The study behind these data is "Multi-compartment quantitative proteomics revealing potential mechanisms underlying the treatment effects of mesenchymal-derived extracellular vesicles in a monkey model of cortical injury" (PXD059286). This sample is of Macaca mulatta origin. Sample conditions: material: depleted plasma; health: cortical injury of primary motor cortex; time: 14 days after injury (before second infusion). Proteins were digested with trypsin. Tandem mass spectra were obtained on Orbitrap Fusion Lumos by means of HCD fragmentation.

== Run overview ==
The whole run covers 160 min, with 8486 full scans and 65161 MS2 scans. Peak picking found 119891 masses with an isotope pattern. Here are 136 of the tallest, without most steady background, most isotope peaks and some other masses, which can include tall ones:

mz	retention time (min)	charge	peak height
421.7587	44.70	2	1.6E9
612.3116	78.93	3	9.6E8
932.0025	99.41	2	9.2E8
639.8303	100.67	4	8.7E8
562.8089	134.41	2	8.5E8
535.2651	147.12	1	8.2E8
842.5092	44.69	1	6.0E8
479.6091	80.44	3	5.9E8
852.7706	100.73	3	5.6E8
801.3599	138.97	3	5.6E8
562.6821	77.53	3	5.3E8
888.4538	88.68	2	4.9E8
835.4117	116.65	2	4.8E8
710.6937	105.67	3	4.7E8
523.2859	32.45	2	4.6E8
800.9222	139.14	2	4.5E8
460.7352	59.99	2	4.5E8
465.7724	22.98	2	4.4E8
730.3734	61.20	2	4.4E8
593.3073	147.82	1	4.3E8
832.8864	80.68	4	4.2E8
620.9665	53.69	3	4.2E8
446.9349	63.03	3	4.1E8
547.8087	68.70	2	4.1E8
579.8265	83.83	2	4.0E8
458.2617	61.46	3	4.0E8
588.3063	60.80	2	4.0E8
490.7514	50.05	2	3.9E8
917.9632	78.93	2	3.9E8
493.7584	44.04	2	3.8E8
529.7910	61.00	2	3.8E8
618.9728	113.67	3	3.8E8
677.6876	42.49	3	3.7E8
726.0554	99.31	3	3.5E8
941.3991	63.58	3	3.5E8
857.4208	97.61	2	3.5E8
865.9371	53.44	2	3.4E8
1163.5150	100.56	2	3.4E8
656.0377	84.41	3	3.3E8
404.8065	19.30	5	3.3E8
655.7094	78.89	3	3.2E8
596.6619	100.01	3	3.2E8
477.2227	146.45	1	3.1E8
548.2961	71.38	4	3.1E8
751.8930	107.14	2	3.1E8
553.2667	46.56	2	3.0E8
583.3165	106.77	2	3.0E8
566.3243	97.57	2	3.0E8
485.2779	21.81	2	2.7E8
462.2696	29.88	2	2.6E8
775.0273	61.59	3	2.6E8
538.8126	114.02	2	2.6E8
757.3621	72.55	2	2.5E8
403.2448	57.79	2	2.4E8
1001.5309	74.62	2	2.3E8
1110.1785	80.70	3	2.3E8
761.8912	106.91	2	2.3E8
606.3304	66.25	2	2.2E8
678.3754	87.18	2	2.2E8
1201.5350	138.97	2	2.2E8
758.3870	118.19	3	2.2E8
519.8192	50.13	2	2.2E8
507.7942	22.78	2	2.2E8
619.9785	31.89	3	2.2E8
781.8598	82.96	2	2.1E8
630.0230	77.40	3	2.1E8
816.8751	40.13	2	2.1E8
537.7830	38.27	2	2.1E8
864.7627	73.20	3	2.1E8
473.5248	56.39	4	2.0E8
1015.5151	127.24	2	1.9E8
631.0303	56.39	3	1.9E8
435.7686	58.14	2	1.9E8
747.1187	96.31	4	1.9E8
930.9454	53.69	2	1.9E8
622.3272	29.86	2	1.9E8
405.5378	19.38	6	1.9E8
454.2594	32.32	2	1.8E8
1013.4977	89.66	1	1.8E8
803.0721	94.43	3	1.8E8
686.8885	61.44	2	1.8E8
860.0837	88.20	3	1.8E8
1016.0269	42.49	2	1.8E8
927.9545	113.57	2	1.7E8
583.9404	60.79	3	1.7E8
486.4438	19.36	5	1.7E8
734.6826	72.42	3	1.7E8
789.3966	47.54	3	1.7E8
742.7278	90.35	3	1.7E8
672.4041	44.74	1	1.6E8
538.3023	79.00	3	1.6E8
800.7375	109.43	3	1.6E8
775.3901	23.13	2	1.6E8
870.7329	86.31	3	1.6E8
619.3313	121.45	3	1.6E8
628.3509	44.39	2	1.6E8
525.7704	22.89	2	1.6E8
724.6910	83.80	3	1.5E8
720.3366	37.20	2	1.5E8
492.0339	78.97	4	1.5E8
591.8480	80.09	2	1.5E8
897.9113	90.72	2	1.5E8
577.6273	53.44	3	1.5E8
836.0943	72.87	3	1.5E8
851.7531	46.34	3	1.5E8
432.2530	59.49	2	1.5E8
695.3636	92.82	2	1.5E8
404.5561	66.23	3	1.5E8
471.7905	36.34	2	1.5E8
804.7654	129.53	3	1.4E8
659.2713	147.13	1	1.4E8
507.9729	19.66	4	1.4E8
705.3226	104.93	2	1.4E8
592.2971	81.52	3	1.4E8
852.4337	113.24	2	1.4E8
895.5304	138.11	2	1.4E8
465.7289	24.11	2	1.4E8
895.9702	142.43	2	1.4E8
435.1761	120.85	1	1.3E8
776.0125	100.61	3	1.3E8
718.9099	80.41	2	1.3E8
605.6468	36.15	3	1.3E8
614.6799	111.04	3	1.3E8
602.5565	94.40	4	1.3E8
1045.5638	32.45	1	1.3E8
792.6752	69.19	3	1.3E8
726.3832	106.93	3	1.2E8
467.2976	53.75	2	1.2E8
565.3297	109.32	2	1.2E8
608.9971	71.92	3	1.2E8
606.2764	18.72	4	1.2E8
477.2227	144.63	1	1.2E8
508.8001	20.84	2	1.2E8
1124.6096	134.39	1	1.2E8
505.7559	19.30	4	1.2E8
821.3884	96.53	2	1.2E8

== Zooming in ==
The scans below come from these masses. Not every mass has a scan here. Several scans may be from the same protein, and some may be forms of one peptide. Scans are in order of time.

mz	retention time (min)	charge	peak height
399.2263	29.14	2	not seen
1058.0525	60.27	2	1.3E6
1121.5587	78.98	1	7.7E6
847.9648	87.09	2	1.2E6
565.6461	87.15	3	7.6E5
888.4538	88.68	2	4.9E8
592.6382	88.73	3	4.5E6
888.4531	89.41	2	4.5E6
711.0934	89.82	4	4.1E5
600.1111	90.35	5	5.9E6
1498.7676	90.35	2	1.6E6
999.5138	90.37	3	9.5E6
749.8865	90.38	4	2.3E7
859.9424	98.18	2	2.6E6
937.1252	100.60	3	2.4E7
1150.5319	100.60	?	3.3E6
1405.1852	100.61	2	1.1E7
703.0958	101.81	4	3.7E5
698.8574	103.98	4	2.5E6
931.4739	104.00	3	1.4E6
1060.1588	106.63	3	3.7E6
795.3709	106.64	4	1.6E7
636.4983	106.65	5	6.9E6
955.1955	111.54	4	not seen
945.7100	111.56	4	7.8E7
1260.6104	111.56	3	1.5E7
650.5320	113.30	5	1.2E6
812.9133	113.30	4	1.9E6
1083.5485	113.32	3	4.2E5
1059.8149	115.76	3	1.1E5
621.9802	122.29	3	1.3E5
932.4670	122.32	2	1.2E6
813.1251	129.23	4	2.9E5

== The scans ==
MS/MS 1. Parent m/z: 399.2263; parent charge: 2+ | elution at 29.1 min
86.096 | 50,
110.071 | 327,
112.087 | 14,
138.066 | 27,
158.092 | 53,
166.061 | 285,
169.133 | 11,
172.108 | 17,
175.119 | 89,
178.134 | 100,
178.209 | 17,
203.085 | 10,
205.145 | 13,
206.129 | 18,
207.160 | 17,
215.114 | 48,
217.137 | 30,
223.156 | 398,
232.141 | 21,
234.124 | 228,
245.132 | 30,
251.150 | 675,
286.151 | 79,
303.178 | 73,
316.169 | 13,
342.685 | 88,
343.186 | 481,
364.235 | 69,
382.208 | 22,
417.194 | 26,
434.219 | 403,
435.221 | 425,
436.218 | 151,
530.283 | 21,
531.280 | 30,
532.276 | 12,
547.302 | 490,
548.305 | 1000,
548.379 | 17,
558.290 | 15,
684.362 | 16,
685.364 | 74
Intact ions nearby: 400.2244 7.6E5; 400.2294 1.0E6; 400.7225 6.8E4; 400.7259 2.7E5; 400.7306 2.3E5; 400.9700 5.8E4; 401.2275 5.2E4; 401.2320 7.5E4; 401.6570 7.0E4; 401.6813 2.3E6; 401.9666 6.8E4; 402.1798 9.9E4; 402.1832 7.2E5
Likeliest peptide: LHIMAGR
Conf.: very high, 99%
Fragment assignments: imm(L/I) at 86.096, imm(H) at 110.071, imm(R-NH3) at 112.087, y1-NH3 at 158.092, y1 at 175.119, int(MA) at 203.085, y2-NH3 at 215.114, int(IM-CO) at 217.137, a2 at 223.156, y2 at 232.141, int(IM) at 245.132, b2 at 251.150, y3-NH3 at 286.151, y3 at 303.178, int(IMA) at 316.169, y6²⁺ at 342.685, b3 at 364.235, y4-NH3 at 417.194, y4 at 434.219, y5 at 547.302, b5-H2O at 548.305, y6 at 684.362

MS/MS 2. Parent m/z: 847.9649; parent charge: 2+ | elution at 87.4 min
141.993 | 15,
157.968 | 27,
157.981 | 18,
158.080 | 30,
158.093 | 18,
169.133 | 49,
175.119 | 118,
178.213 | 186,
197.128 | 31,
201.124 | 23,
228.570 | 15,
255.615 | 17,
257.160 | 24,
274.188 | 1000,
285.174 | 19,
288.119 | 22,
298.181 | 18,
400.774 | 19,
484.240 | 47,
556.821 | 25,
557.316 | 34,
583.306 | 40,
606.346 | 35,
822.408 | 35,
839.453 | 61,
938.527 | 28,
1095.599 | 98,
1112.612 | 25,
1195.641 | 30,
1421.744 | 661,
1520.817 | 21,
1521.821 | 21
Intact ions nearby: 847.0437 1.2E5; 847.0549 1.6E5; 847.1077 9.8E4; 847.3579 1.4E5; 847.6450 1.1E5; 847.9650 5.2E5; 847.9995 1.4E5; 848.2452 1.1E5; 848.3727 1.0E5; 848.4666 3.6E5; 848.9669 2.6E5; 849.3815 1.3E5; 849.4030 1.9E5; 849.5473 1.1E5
Likeliest peptide: PVTGEVPPRYPLDVR
Conf.: high, 90%
Fragment assignments: y1-NH3 at 158.093, a2 at 169.133, y1 at 175.119, b2 at 197.128, int(VT) at 201.124, y2-NH3 at 257.160, y2 at 274.188, int(TGE) at 288.119, b3 at 298.181, b5 at 484.240, y9²⁺ at 556.821, b6 at 583.306, y10²⁺ at 606.346, prec-NH3²⁺ at 839.453, y9-NH3 at 1095.599, y9 at 1112.612, b13 at 1421.744, b14 at 1520.817, b14+i at 1521.821

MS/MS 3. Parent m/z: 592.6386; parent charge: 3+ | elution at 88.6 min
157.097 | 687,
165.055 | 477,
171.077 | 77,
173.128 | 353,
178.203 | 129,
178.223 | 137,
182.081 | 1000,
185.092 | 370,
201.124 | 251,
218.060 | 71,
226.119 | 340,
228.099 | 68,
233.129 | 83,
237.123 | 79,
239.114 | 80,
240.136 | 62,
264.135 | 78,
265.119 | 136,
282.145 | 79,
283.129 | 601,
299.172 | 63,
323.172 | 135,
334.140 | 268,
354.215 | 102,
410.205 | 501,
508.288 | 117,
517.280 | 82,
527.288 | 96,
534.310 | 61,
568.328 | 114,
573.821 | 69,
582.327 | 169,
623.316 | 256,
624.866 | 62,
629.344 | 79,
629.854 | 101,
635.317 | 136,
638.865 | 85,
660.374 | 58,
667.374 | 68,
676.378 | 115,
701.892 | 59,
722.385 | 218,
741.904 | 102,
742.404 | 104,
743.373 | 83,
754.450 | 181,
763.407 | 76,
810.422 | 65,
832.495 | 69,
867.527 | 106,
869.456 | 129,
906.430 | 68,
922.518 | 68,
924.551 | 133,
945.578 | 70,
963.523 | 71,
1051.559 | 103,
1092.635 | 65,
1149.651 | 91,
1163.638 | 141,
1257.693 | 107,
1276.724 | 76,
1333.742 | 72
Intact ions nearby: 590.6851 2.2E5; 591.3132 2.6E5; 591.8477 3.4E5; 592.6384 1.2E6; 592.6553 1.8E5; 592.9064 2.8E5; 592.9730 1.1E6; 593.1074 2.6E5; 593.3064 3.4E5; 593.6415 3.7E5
Likeliest peptide: SPPQPQKVTSLLGC(+57.02)TY
Conf.: very high, 99%
Fragment assignments: a2 at 157.097, int(VT-CO) at 173.128, y1 at 182.081, b2 at 185.092, int(VT) at 201.124, int(GC(+57.02)) at 218.060, int(PQ) at 226.119, b3-H2O at 264.135, y2-H2O at 265.119, b3 at 282.145, y2 at 283.129, int(PPQ) at 323.172, int(PQK) at 354.215, b4 at 410.205, b11-NH3²⁺ at 573.821, b11²⁺ at 582.327, b12-H2O²⁺ at 629.854, b6 at 635.317, b12²⁺ at 638.865, b13²⁺ at 667.374, int(PPQPQK) at 676.378, b7 at 763.407, b9 at 963.523, b11 at 1163.638, b12 at 1276.724, b13 at 1333.742
Likely co-fragmented peptide: VKGGEGTNYFVDFSVR (3+), giving y4 at 508.288, y5 at 623.316, y6 at 722.385, y7 at 869.456, b9 at 906.430

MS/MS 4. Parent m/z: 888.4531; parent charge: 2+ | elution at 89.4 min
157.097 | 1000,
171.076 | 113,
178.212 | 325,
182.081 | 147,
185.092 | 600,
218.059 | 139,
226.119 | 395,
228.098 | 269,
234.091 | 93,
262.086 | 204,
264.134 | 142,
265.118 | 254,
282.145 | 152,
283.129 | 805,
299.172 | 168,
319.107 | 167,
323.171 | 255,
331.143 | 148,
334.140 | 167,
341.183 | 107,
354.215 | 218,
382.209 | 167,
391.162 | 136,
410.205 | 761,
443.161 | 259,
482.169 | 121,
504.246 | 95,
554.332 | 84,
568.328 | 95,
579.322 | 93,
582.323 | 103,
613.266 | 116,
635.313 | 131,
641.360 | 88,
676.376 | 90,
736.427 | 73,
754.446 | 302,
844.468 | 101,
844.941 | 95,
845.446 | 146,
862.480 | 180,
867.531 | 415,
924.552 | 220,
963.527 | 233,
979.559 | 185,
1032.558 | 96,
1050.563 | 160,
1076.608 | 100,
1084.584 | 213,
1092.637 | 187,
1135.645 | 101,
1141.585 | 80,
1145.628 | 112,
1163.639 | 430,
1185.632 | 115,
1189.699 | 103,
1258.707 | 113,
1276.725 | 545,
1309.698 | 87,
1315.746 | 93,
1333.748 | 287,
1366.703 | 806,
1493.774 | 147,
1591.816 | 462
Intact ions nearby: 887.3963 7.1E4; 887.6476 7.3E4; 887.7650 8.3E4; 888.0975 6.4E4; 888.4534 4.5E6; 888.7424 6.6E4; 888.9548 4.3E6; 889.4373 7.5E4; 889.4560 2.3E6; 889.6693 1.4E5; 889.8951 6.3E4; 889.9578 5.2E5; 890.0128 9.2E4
The same neutral mass as scan 3, at another charge. Recurring here: scan 3's b6, b9, b11, b11²⁺, b12, b13, y1 and y2.
Likeliest peptide: SPPQPQKVTSLLGC(+57.02)TY
Conf.: very high, 99%
Fragment assignments: a2 at 157.097, y1 at 182.081, b2 at 185.092, int(GC(+57.02)) at 218.059, int(PQ) at 226.119, int(C(+57.02)T-CO) at 234.091, int(C(+57.02)T) at 262.086, b3-H2O at 264.134, y2-H2O at 265.118, b3 at 282.145, y2 at 283.129, int(GC(+57.02)T) at 319.107, int(PPQ) at 323.171, int(LGC(+57.02)) at 331.143, int(PQK) at 354.215, a4 at 382.209, b4 at 410.205, y3 at 443.161, y4-H2O at 482.169, int(PQKVT) at 554.332, int(PQPQK) at 579.322, b11²⁺ at 582.323, y5 at 613.266, b6 at 635.313, int(PQKVTS) at 641.360, int(PPQPQK) at 676.376, b8-H2O at 844.468, y15²⁺ at 844.941, b8-NH3 at 845.446, b8 at 862.480, b9 at 963.527, b10-H2O at 1032.558, b10 at 1050.563, a11 at 1135.645, y10 at 1141.585, b11-H2O at 1145.628, b11 at 1163.639, b12-H2O at 1258.707, b12 at 1276.725, b13-H2O at 1315.746, b13 at 1333.748, y12 at 1366.703, b14 at 1493.774, y14 at 1591.816

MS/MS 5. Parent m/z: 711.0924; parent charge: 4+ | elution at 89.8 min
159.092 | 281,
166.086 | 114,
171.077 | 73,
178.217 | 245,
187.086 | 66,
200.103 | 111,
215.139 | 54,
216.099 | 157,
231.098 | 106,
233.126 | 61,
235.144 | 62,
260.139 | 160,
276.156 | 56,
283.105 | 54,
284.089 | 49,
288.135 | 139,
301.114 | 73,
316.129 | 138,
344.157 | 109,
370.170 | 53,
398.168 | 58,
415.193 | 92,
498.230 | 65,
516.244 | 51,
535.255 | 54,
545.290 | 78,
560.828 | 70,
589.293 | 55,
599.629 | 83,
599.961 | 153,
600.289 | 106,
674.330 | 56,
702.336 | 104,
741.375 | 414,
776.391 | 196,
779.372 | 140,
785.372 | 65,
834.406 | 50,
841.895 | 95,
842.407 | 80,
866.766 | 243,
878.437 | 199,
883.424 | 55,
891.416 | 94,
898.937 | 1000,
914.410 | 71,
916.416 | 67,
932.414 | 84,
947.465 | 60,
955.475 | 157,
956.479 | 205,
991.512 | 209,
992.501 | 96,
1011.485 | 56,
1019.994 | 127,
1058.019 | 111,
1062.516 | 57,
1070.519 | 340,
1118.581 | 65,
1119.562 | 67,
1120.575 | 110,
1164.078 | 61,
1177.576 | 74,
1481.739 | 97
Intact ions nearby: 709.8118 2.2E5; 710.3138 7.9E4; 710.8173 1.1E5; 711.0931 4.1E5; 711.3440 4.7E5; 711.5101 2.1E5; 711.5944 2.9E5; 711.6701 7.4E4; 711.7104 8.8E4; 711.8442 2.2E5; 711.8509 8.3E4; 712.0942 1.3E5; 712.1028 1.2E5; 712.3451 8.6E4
Likeliest peptide: SGAQATWTELPW(+31.99)PHEKVDGALC(+57.02)VEK
Conf.: moderate, 80%
Fragment assignments: imm(W) at 159.092, int(AQ) at 200.103, b3 at 216.099, int(TE) at 231.098, int(TW-CO) at 260.139, y2 at 276.156, int(TW) at 288.135, int(PW(+31.99)) at 316.129, b4 at 344.157, b5-NH3 at 398.168, b5 at 415.193, b6-H2O at 498.230, b6 at 516.244, y4 at 535.255, y15³⁺ at 599.629, y15³⁺+i at 599.961, y13²⁺ at 741.375, y7 at 776.391, b8-H2O at 785.372, y14-NH3²⁺ at 841.895, y8 at 891.416, y15²⁺ at 898.937, b9-H2O at 914.410, b9 at 932.414, y16²⁺ at 955.475, y17-NH3²⁺ at 1011.485, y17²⁺ at 1019.994, y18²⁺ at 1070.519, y10 at 1118.581, y13 at 1481.739

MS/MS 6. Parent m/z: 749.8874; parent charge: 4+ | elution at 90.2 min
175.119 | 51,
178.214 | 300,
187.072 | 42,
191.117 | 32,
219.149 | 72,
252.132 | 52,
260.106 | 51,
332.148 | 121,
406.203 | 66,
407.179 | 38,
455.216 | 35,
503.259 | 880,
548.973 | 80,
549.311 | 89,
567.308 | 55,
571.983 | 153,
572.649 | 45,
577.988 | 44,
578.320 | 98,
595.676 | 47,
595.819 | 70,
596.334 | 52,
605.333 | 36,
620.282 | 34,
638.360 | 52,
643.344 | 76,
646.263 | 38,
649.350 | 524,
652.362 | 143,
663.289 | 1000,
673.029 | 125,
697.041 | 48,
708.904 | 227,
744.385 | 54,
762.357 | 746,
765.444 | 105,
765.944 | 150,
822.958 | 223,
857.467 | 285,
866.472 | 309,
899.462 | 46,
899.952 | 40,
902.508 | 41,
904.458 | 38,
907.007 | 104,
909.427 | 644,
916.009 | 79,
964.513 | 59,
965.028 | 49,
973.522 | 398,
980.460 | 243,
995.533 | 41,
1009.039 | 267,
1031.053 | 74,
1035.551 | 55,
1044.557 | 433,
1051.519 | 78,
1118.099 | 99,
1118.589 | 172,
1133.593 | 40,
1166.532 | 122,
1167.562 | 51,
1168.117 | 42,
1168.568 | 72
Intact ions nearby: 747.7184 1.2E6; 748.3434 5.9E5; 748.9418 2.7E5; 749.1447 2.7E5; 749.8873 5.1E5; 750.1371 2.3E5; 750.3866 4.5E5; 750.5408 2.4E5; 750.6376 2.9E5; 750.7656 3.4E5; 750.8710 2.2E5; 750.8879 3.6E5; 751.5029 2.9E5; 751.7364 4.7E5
Likeliest peptide: RLEKEVGSPHGIILDSVDAAFVC(+57.02)PGSSR
Conf.: very high, 99%
Fragment assignments: y1 at 175.119, int(DA) at 187.072, b3-H2O²⁺ at 191.117, y5²⁺ at 252.132, int(VC(+57.02)) at 260.106, y6²⁺ at 332.148, y4 at 406.203, int(FVC(+57.02)) at 407.179, y8²⁺ at 455.216, y5 at 503.259, b15³⁺ at 548.973, b15³⁺+i at 549.311, b10²⁺ at 567.308, b16³⁺ at 577.988, b11²⁺ at 595.819, b5-H2O at 638.360, y6-NH3 at 646.263, b18³⁺ at 649.350, b12²⁺ at 652.362, y6 at 663.289, b19³⁺ at 673.029, b13²⁺ at 708.904, y7 at 762.357, b14²⁺ at 765.444, b14²⁺+i at 765.944, b15²⁺ at 822.958, b16-H2O²⁺ at 857.467, b16²⁺ at 866.472, b17-H2O²⁺ at 907.007, y8 at 909.427, b17²⁺ at 916.009, b18-H2O²⁺ at 964.513, b18²⁺ at 973.522, y9 at 980.460, b19²⁺ at 1009.039, b20-H2O²⁺ at 1035.551, b20²⁺ at 1044.557, b21²⁺ at 1118.099, y11 at 1166.532

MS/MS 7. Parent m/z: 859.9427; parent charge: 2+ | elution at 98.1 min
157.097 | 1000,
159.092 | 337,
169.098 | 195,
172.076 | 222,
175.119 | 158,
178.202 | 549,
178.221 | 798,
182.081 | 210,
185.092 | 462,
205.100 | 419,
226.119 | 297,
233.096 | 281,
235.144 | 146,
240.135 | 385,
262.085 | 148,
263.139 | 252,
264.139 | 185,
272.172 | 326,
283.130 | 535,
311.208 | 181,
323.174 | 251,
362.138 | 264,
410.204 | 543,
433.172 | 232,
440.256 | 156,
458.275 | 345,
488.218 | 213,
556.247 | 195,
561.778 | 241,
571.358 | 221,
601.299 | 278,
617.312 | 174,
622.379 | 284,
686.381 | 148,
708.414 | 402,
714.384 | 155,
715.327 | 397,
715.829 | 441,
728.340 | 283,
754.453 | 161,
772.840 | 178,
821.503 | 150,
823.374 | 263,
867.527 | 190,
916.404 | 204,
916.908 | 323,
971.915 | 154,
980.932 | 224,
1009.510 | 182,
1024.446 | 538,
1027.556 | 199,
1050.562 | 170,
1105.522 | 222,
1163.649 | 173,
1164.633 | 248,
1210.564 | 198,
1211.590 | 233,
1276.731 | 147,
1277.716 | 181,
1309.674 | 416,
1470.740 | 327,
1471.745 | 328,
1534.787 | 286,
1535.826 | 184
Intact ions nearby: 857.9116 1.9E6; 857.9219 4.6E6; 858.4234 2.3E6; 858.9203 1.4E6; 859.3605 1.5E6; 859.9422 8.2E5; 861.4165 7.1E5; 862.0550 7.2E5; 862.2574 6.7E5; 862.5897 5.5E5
Relative to scan 4, the neutral mass is about 57.02 Da lighter. Recurring here: scan 4's b2, b4, b10, b11, b12, y1 and y2. Shifted by that mass: that scan's y5 to 556.247, y12 to 1309.674, y14 to 1534.787.
Likeliest peptide: SPPQPQKVTSLLGCTY
Conf.: high, 85%
Fragment assignments: a2 at 157.097, y1 at 182.081, b2 at 185.092, int(GCT) at 262.085, b3-H2O at 264.139, y2 at 283.130, int(PPQ) at 323.174, b4 at 410.204, y5 at 556.247, b6-H2O at 617.312, b10 at 1050.562, b11 at 1163.649, b12 at 1276.731, y12 at 1309.674, y14 at 1534.787

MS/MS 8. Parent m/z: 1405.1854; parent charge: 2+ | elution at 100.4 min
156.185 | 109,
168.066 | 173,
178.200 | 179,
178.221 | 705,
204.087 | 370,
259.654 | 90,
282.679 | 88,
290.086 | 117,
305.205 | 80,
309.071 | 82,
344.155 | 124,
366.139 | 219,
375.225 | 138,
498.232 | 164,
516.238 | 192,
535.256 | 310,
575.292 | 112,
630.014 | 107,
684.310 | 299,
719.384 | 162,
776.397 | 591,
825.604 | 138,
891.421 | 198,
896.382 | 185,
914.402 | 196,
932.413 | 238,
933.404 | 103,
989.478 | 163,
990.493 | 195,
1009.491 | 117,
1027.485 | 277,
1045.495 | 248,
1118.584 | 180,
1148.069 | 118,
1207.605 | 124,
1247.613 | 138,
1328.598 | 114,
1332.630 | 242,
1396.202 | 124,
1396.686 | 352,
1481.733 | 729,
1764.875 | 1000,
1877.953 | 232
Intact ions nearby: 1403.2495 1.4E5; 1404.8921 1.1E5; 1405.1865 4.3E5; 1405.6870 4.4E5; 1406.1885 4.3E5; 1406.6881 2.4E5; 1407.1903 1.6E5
Likeliest peptide: SGAQATWTELPWPHEKVDGALC(+57.02)VEK
Conf.: very high, 99%
Fragment assignments: b4 at 344.155, y3 at 375.225, b6-H2O at 498.232, b6 at 516.238, y4 at 535.256, b7-H2O at 684.310, y6 at 719.384, y7 at 776.397, y8 at 891.421, b9-H2O at 914.402, b9 at 932.413, y9 at 990.493, b10-H2O at 1027.485, b10 at 1045.495, y10 at 1118.584, y11 at 1247.613, prec-H2O²⁺ at 1396.202, prec-NH3²⁺ at 1396.686, y13 at 1481.733, y15 at 1764.875, y16 at 1877.953

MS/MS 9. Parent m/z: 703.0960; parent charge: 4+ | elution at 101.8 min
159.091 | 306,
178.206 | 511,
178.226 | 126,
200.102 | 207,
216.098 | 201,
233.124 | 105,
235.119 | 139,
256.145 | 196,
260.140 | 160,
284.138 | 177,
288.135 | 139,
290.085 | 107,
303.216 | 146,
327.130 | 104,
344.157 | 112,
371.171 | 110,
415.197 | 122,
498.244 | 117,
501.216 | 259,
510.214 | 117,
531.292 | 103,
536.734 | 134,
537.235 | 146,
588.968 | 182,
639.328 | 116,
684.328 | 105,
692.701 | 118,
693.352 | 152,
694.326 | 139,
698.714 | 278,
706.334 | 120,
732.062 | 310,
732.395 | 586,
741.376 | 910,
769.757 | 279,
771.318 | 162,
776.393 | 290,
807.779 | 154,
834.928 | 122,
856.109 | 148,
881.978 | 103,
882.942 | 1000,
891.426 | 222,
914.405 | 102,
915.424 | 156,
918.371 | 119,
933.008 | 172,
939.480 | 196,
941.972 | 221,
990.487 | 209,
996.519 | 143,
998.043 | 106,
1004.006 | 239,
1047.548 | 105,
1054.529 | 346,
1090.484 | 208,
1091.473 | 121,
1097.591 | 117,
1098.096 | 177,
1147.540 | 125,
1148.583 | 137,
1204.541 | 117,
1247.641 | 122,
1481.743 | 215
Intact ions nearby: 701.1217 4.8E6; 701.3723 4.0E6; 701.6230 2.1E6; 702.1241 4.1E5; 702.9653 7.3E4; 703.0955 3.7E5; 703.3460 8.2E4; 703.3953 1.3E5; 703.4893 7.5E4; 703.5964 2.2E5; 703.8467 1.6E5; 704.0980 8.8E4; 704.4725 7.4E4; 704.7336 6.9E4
Same neutral mass as scan 8, at another charge. Recurring here: that scan's b4, y7, y8, y9, y11 and y13.
Likeliest peptide: SGAQATWTELPWPHEKVDGALC(+57.02)VEK
Conf.: very high, 99%
Fragment assignments: imm(W) at 159.091, b3 at 216.098, b4-NH3 at 327.130, b4 at 344.157, b5 at 415.197, y15³⁺ at 588.968, y12-NH3²⁺ at 684.328, y13²⁺ at 741.376, y7 at 776.393, y15²⁺ at 882.942, y8 at 891.426, b9-H2O at 914.405, y16²⁺ at 939.480, y9 at 990.487, y17²⁺ at 1004.006, y18²⁺ at 1054.529, y11 at 1247.641, y13 at 1481.743

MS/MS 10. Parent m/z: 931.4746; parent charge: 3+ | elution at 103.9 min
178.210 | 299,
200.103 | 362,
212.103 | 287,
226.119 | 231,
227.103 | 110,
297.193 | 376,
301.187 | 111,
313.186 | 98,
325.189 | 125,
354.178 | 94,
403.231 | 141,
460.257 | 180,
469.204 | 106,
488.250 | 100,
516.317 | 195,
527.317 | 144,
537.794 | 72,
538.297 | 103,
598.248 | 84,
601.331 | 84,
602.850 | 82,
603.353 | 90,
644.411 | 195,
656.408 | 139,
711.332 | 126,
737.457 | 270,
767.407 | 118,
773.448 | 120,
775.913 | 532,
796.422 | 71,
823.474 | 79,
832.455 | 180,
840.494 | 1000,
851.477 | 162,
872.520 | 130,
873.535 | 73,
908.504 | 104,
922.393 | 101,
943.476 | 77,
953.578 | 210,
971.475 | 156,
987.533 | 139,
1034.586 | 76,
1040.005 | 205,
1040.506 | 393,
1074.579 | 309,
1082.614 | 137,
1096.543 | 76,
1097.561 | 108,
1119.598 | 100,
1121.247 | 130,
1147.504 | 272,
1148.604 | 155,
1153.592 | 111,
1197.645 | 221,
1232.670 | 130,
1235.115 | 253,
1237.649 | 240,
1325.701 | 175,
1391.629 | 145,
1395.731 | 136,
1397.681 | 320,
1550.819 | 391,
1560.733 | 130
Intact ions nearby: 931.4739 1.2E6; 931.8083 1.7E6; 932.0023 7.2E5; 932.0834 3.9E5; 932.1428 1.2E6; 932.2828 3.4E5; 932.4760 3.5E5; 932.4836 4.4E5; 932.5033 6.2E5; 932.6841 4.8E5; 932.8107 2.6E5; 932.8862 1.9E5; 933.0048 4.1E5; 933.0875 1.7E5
Likeliest peptide: GPGLYLIHGPNLYC(+57.02)YSDVEKLNAAK
Conf.: very high, 99%
Fragment assignments: b3 at 212.103, a4 at 297.193, b4 at 325.189, y4 at 403.231, a5 at 460.257, b5 at 488.250, y5 at 516.317, y10²⁺ at 537.794, b6 at 601.331, y6 at 644.411, y7 at 773.448, b8 at 851.477, y8 at 872.520, b9 at 908.504, y17²⁺ at 971.475, y9 at 987.533, y18²⁺ at 1040.005, y18²⁺+i at 1040.506, y10 at 1074.579, y19²⁺ at 1096.543, b11 at 1119.598, b12 at 1232.670, y11 at 1237.649, b13 at 1395.731, y12 at 1397.681, y13 at 1560.733

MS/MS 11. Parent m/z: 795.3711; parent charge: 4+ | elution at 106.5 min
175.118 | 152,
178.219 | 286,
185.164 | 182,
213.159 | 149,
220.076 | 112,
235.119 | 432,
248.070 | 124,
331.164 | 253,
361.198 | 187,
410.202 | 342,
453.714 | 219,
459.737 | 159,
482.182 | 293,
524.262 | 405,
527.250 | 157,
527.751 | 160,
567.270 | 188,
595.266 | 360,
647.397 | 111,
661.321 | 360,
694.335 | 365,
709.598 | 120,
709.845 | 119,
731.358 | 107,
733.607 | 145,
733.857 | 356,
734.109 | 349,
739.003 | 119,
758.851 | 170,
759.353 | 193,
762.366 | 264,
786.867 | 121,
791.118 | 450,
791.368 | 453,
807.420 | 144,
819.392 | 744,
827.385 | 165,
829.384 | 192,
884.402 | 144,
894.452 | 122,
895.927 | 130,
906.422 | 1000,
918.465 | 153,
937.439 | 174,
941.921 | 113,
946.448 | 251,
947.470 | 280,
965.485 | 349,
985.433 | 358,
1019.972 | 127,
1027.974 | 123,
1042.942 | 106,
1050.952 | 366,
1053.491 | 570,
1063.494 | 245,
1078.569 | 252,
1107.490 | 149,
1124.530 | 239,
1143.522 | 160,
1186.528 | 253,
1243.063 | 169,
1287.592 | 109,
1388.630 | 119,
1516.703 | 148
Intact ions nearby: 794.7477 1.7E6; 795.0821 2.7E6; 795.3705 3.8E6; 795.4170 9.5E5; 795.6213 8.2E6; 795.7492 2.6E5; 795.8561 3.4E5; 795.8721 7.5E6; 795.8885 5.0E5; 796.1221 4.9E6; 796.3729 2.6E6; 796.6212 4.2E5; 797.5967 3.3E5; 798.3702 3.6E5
Likeliest peptide: C(+57.02)SPHLVLSALMSDNHGATYAFSGTHYWR
Conf.: very high, 99%
Fragment assignments: y1 at 175.118, int(LV-CO) at 185.164, int(LV) at 213.159, a2 at 220.076, int(PH) at 235.119, b2 at 248.070, y4²⁺ at 331.164, y2 at 361.198, y6²⁺ at 410.202, y7²⁺ at 453.714, b4 at 482.182, y3 at 524.262, y8²⁺ at 527.250, y8²⁺+i at 527.751, a5 at 567.270, b5 at 595.266, y4 at 661.321, b6 at 694.335, y26⁴⁺ at 733.607, y26⁴⁺+i at 733.857, y26⁴⁺+2i at 734.109, y13²⁺ at 758.851, y13²⁺+i at 759.353, y5 at 762.366, prec-NH3⁴⁺ at 791.118, prec-NH3⁴⁺+i at 791.368, b7 at 807.420, y6 at 819.392, y14²⁺ at 827.385, y15²⁺ at 884.402, b8 at 894.452, b17²⁺ at 895.927, y7 at 906.422, b18-H2O²⁺ at 937.439, y16²⁺ at 941.921, b18²⁺ at 946.448, b9-H2O at 947.470, b9 at 965.485, y17²⁺ at 985.433, b19²⁺ at 1027.974, y18²⁺ at 1050.952, y8 at 1053.491, b20²⁺ at 1063.494, b10 at 1078.569, y19²⁺ at 1107.490, y9 at 1124.530, y21²⁺ at 1186.528, y22²⁺ at 1243.063, y10 at 1287.592, y11 at 1388.630, y13 at 1516.703

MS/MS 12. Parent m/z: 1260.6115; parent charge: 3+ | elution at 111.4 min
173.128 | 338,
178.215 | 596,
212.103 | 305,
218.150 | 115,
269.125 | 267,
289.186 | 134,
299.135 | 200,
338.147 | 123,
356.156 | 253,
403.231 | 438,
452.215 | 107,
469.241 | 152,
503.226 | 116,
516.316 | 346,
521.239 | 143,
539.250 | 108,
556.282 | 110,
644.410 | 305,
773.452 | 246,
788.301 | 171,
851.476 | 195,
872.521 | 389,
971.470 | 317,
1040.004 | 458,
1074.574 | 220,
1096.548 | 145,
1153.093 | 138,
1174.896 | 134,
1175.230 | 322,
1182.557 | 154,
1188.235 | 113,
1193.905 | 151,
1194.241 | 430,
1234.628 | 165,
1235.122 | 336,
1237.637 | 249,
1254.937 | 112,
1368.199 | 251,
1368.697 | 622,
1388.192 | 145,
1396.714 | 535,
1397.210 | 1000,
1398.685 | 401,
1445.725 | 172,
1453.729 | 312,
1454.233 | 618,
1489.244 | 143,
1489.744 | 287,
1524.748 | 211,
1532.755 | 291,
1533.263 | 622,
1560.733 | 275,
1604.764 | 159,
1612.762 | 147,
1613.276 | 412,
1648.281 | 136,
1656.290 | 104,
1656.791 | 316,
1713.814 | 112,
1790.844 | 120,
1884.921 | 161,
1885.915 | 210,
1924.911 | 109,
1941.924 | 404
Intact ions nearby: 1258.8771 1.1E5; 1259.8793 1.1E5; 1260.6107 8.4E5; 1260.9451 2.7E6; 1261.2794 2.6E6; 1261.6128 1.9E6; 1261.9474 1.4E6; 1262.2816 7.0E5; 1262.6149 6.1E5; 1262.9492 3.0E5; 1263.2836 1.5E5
Against scan 10, this peptide measures about 987.41 Da heavier. The peaks in common include scan 10's y7, y8, y10, y11, y13, y17²⁺, y18²⁺ and y19²⁺.
Likeliest peptide: SLGPNSC(+57.02)SANGPGLYLIHGPNLYC(+57.02)YSDVEKLNAAK
Conf.: very high, 99%
Fragment assignments: a2 at 173.128, int(PN) at 212.103, y2 at 218.150, int(GPN) at 269.125, y3 at 289.186, int(PNS) at 299.135, int(GPNS) at 356.156, y4 at 403.231, b5-NH3 at 452.215, b5 at 469.241, y5 at 516.316, b6-NH3 at 539.250, b6 at 556.282, y6 at 644.410, y7 at 773.452, y8 at 872.521, y17²⁺ at 971.470, y18²⁺ at 1040.004, y10 at 1074.574, y19²⁺ at 1096.548, y20²⁺ at 1153.093, y32³⁺ at 1174.896, y32³⁺+i at 1175.230, y33³⁺ at 1193.905, y33³⁺+i at 1194.241, y21²⁺ at 1234.628, y21²⁺+i at 1235.122, y11 at 1237.637, prec-NH3³⁺ at 1254.937, y24²⁺ at 1368.199, y24²⁺+i at 1368.697, y25-NH3²⁺ at 1388.192, y25²⁺ at 1396.714, y25²⁺+i at 1397.210, y26²⁺ at 1453.729, y26²⁺+i at 1454.233, y27²⁺ at 1489.244, y27²⁺+i at 1489.744, y28²⁺ at 1532.755, y28²⁺+i at 1533.263, y13 at 1560.733, y29²⁺ at 1612.762, y29²⁺+i at 1613.276, y30²⁺ at 1656.290, y14-NH3 at 1656.791, y16 at 1884.921, y16+i at 1885.915, y17-NH3 at 1924.911, y17 at 1941.924

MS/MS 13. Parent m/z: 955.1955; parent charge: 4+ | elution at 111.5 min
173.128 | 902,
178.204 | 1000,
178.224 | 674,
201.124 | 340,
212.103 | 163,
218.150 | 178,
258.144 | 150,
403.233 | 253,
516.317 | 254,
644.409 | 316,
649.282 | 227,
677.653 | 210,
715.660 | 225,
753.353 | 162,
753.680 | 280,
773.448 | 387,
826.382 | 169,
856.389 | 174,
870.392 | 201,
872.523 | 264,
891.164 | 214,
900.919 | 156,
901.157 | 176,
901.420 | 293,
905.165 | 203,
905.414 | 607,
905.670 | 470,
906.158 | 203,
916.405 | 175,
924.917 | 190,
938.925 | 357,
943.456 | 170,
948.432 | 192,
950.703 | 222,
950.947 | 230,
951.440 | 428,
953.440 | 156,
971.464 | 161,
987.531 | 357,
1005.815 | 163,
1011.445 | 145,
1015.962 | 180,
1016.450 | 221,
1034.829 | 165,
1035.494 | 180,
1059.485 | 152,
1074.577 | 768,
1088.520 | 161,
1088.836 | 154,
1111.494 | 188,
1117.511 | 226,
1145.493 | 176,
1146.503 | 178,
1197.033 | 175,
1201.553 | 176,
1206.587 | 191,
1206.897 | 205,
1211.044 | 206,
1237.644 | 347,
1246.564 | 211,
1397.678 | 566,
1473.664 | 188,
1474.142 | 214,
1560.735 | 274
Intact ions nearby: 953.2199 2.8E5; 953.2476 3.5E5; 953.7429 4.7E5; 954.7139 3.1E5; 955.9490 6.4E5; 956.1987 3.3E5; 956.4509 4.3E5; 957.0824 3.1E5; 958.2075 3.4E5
Likeliest peptide: none found

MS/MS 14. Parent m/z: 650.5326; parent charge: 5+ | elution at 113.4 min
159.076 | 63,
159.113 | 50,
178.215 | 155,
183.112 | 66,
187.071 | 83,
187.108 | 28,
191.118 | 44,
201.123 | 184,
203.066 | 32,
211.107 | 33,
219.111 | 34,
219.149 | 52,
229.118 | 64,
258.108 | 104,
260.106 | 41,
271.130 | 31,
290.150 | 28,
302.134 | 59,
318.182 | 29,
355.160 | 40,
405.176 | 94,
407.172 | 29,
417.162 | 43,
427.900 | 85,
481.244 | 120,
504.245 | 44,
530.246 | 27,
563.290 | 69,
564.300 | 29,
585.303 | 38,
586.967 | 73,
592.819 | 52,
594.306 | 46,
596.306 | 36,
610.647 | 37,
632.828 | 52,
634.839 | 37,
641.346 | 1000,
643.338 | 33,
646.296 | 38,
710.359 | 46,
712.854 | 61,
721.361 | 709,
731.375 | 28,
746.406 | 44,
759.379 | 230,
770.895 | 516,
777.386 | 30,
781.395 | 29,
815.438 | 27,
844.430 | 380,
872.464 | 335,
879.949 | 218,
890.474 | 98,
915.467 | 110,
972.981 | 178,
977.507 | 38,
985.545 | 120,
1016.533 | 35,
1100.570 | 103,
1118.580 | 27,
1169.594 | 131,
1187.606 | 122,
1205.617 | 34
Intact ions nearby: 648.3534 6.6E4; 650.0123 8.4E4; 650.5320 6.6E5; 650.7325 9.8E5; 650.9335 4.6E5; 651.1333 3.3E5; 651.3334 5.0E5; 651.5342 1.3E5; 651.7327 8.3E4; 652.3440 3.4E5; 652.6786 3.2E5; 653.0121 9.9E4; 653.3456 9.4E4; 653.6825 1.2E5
Likeliest peptide: EVGSPHGIILDSVDAAFVC(+57.02)PGSSRLHIMAGR
Conf.: high, 90%
Fragment assignments: int(DA-CO) at 159.076, int(SV-CO) at 159.113, int(DA) at 187.071, int(SV) at 187.108, int(AF-CO) at 191.118, a2 at 201.123, int(DS) at 203.066, b2-H2O at 211.107, int(AF) at 219.111, b2 at 229.118, int(DAA) at 258.108, int(VC(+57.02)) at 260.106, int(AAF) at 290.150, int(DSV) at 302.134, int(AFV) at 318.182, b4-H2O at 355.160, int(DAAF) at 405.176, int(FVC(+57.02)) at 407.172, int(DSVD) at 417.162, y12³⁺ at 427.900, y13³⁺ at 481.244, y15³⁺ at 563.290, y16³⁺ at 586.967, y11²⁺ at 592.819, b12-H2O²⁺ at 594.306, y17³⁺ at 610.647, y12-NH3²⁺ at 632.828, y12²⁺ at 641.346, b7-H2O at 646.296, b14²⁺ at 710.359, y13-NH3²⁺ at 712.854, y13²⁺ at 721.361, b8-H2O at 759.379, y14²⁺ at 770.895, b8 at 777.386, b16²⁺ at 781.395, y15²⁺ at 844.430, b9-H2O at 872.464, y16²⁺ at 879.949, b9 at 890.474, y17²⁺ at 915.467, y18²⁺ at 972.981, b10-H2O at 985.545, b11-H2O at 1100.570, b11 at 1118.580, b12-H2O at 1187.606, b12 at 1205.617

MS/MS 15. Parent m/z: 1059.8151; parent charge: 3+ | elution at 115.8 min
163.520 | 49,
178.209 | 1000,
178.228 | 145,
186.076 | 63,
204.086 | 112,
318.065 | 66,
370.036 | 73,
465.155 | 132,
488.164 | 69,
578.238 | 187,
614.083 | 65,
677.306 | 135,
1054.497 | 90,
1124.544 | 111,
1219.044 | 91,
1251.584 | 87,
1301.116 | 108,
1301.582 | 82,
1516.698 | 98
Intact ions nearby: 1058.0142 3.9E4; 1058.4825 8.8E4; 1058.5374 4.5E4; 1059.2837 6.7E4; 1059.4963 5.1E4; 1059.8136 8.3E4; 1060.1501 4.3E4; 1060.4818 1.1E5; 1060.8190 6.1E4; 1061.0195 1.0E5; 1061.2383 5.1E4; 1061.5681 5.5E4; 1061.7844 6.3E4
Likeliest peptide: C(+39.99)SPHLVLSALM(+15.99)SDNHGATYAFSGTHYWR
Conf.: very low, 35%
Fragment assignments: b4 at 465.155, b5 at 578.238, b6 at 677.306, y13 at 1516.698

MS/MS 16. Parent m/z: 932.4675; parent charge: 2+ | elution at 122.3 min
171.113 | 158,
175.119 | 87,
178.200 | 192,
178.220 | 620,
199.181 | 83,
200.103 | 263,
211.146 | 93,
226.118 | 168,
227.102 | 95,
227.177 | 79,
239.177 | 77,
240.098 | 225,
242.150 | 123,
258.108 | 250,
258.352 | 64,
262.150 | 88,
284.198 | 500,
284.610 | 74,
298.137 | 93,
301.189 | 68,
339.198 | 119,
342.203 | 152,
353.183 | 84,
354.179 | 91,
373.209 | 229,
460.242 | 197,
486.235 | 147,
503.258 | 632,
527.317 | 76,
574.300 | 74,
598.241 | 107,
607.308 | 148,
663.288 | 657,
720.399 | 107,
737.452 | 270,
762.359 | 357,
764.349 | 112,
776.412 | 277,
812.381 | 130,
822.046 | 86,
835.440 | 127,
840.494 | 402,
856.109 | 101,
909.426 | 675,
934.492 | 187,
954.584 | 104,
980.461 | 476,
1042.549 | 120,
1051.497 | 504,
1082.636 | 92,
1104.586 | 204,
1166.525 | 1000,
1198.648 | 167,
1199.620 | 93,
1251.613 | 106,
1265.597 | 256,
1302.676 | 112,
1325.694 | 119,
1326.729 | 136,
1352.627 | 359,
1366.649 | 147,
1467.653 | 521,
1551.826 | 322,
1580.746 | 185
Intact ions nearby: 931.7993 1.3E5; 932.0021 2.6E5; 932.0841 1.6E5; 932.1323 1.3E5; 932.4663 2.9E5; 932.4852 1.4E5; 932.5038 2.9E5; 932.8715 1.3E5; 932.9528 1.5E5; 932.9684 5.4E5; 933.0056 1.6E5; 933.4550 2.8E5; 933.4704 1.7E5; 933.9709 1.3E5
Relative to scan 6, this peptide measures about 1132.60 Da lighter. Shared peaks include that scan's y1, y5, y6, y7, y8, y9 and y11.
Likeliest peptide: GIILDSVDAAFVC(+57.02)PGSSR
Conf.: very high, 99%
Fragment assignments: b2 at 171.113, y1 at 175.119, int(II-CO) at 199.181, int(II) at 227.177, int(DAA) at 258.108, y2 at 262.150, b3 at 284.198, int(ILD) at 342.203, y5-NH3 at 486.235, y5 at 503.258, y6 at 663.288, y7 at 762.359, y8 at 909.426, y9 at 980.461, y10 at 1051.497, y11 at 1166.525, y12 at 1265.597, y13 at 1352.627, y14 at 1467.653, y15 at 1580.746

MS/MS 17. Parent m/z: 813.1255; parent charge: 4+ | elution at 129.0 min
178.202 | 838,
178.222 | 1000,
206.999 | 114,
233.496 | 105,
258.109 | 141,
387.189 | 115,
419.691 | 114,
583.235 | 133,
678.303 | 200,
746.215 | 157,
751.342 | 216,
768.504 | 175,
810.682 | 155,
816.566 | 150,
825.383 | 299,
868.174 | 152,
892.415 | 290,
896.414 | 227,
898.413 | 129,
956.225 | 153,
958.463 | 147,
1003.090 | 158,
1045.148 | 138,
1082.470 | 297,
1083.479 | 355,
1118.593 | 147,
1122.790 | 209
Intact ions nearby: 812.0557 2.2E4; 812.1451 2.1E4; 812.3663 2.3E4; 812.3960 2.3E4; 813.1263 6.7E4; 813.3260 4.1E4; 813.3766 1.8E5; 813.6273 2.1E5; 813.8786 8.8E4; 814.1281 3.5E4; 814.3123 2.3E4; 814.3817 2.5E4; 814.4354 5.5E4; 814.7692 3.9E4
Likeliest peptide: DGWHSWPIAHQWPQGPSTVDAAFSWEEK
Conf.: high, 90%
Fragment assignments: int(DAA) at 258.109, y3-H2O at 387.189, b5 at 583.235, y5 at 678.303, b12²⁺ at 751.342, y6 at 825.383, b15²⁺ at 892.415, y7 at 896.414, y9 at 1082.470, y9+i at 1083.479

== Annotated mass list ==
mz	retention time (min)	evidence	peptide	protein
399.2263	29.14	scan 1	LHIMAGR	Hemopexin (G7NE15)
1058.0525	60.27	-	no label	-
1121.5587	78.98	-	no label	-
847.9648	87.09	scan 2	PVTGEVPPRYPLDVR	Hemopexin (G7NE15)
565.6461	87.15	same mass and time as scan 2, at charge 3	PVTGEVPPRYPLDVR	Hemopexin (G7NE15)
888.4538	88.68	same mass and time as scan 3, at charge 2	SPPQPQKVTSLLGC(+57.02)TY	Hemopexin (G7NE15)
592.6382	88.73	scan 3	SPPQPQKVTSLLGC(+57.02)TY	Hemopexin (G7NE15)
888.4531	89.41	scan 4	SPPQPQKVTSLLGC(+57.02)TY	Hemopexin (G7NE15)
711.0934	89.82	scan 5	SGAQATWTELPW(+31.99)PHEKVDGALC(+57.02)VEK (uncertain)	Hemopexin (G7NE15), if the peptide is right
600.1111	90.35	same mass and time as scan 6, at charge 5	RLEKEVGSPHGIILDSVDAAFVC(+57.02)PGSSR	Hemopexin (G7NE15)
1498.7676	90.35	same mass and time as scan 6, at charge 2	RLEKEVGSPHGIILDSVDAAFVC(+57.02)PGSSR	Hemopexin (G7NE15)
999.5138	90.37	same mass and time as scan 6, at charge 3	RLEKEVGSPHGIILDSVDAAFVC(+57.02)PGSSR	Hemopexin (G7NE15)
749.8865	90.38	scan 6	RLEKEVGSPHGIILDSVDAAFVC(+57.02)PGSSR	Hemopexin (G7NE15)
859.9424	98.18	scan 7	SPPQPQKVTSLLGCTY	Hemopexin (G7NE15)
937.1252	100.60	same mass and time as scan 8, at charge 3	SGAQATWTELPWPHEKVDGALC(+57.02)VEK	Hemopexin (G7NE15)
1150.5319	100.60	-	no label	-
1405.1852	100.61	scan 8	SGAQATWTELPWPHEKVDGALC(+57.02)VEK	Hemopexin (G7NE15)
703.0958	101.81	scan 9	SGAQATWTELPWPHEKVDGALC(+57.02)VEK	Hemopexin (G7NE15)
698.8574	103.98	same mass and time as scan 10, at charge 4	GPGLYLIHGPNLYC(+57.02)YSDVEKLNAAK	Hemopexin (G7NE15)
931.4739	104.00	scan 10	GPGLYLIHGPNLYC(+57.02)YSDVEKLNAAK	Hemopexin (G7NE15)
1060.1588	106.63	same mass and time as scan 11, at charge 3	C(+57.02)SPHLVLSALMSDNHGATYAFSGTHYWR	Hemopexin (G7NE15)
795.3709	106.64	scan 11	C(+57.02)SPHLVLSALMSDNHGATYAFSGTHYWR	Hemopexin (G7NE15)
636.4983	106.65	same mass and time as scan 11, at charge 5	C(+57.02)SPHLVLSALMSDNHGATYAFSGTHYWR	Hemopexin (G7NE15)
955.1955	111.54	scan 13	no label	-
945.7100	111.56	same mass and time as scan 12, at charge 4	SLGPNSC(+57.02)SANGPGLYLIHGPNLYC(+57.02)YSDVEKLNAAK	Hemopexin (G7NE15)
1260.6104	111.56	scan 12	SLGPNSC(+57.02)SANGPGLYLIHGPNLYC(+57.02)YSDVEKLNAAK	Hemopexin (G7NE15)
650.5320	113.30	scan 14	EVGSPHGIILDSVDAAFVC(+57.02)PGSSRLHIMAGR	Hemopexin (G7NE15)
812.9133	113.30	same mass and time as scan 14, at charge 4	EVGSPHGIILDSVDAAFVC(+57.02)PGSSRLHIMAGR	Hemopexin (G7NE15)
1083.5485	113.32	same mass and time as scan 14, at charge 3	EVGSPHGIILDSVDAAFVC(+57.02)PGSSRLHIMAGR	Hemopexin (G7NE15)
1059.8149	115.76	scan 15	C(+39.99)SPHLVLSALM(+15.99)SDNHGATYAFSGTHYWR (only a guess)	Hemopexin (G7NE15), if the peptide is right
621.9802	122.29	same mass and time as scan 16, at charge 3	GIILDSVDAAFVC(+57.02)PGSSR	Hemopexin (G7NE15)
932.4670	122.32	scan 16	GIILDSVDAAFVC(+57.02)PGSSR	Hemopexin (G7NE15)
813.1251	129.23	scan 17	DGWHSWPIAHQWPQGPSTVDAAFSWEEK	Hemopexin (G7NE15)

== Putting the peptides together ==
- Scans 1, 2, 3, 4, 6, 7, 8, 9, 10, 11, 12, 14, 16 and 17: 11 peptides of Hemopexin (EGK_06541, G7NE15). These scans cover residues 211-225, 257-284, 290-317, 344-378 and 387-462 of its 462 residues. Scans 5 and 15 may belong here too.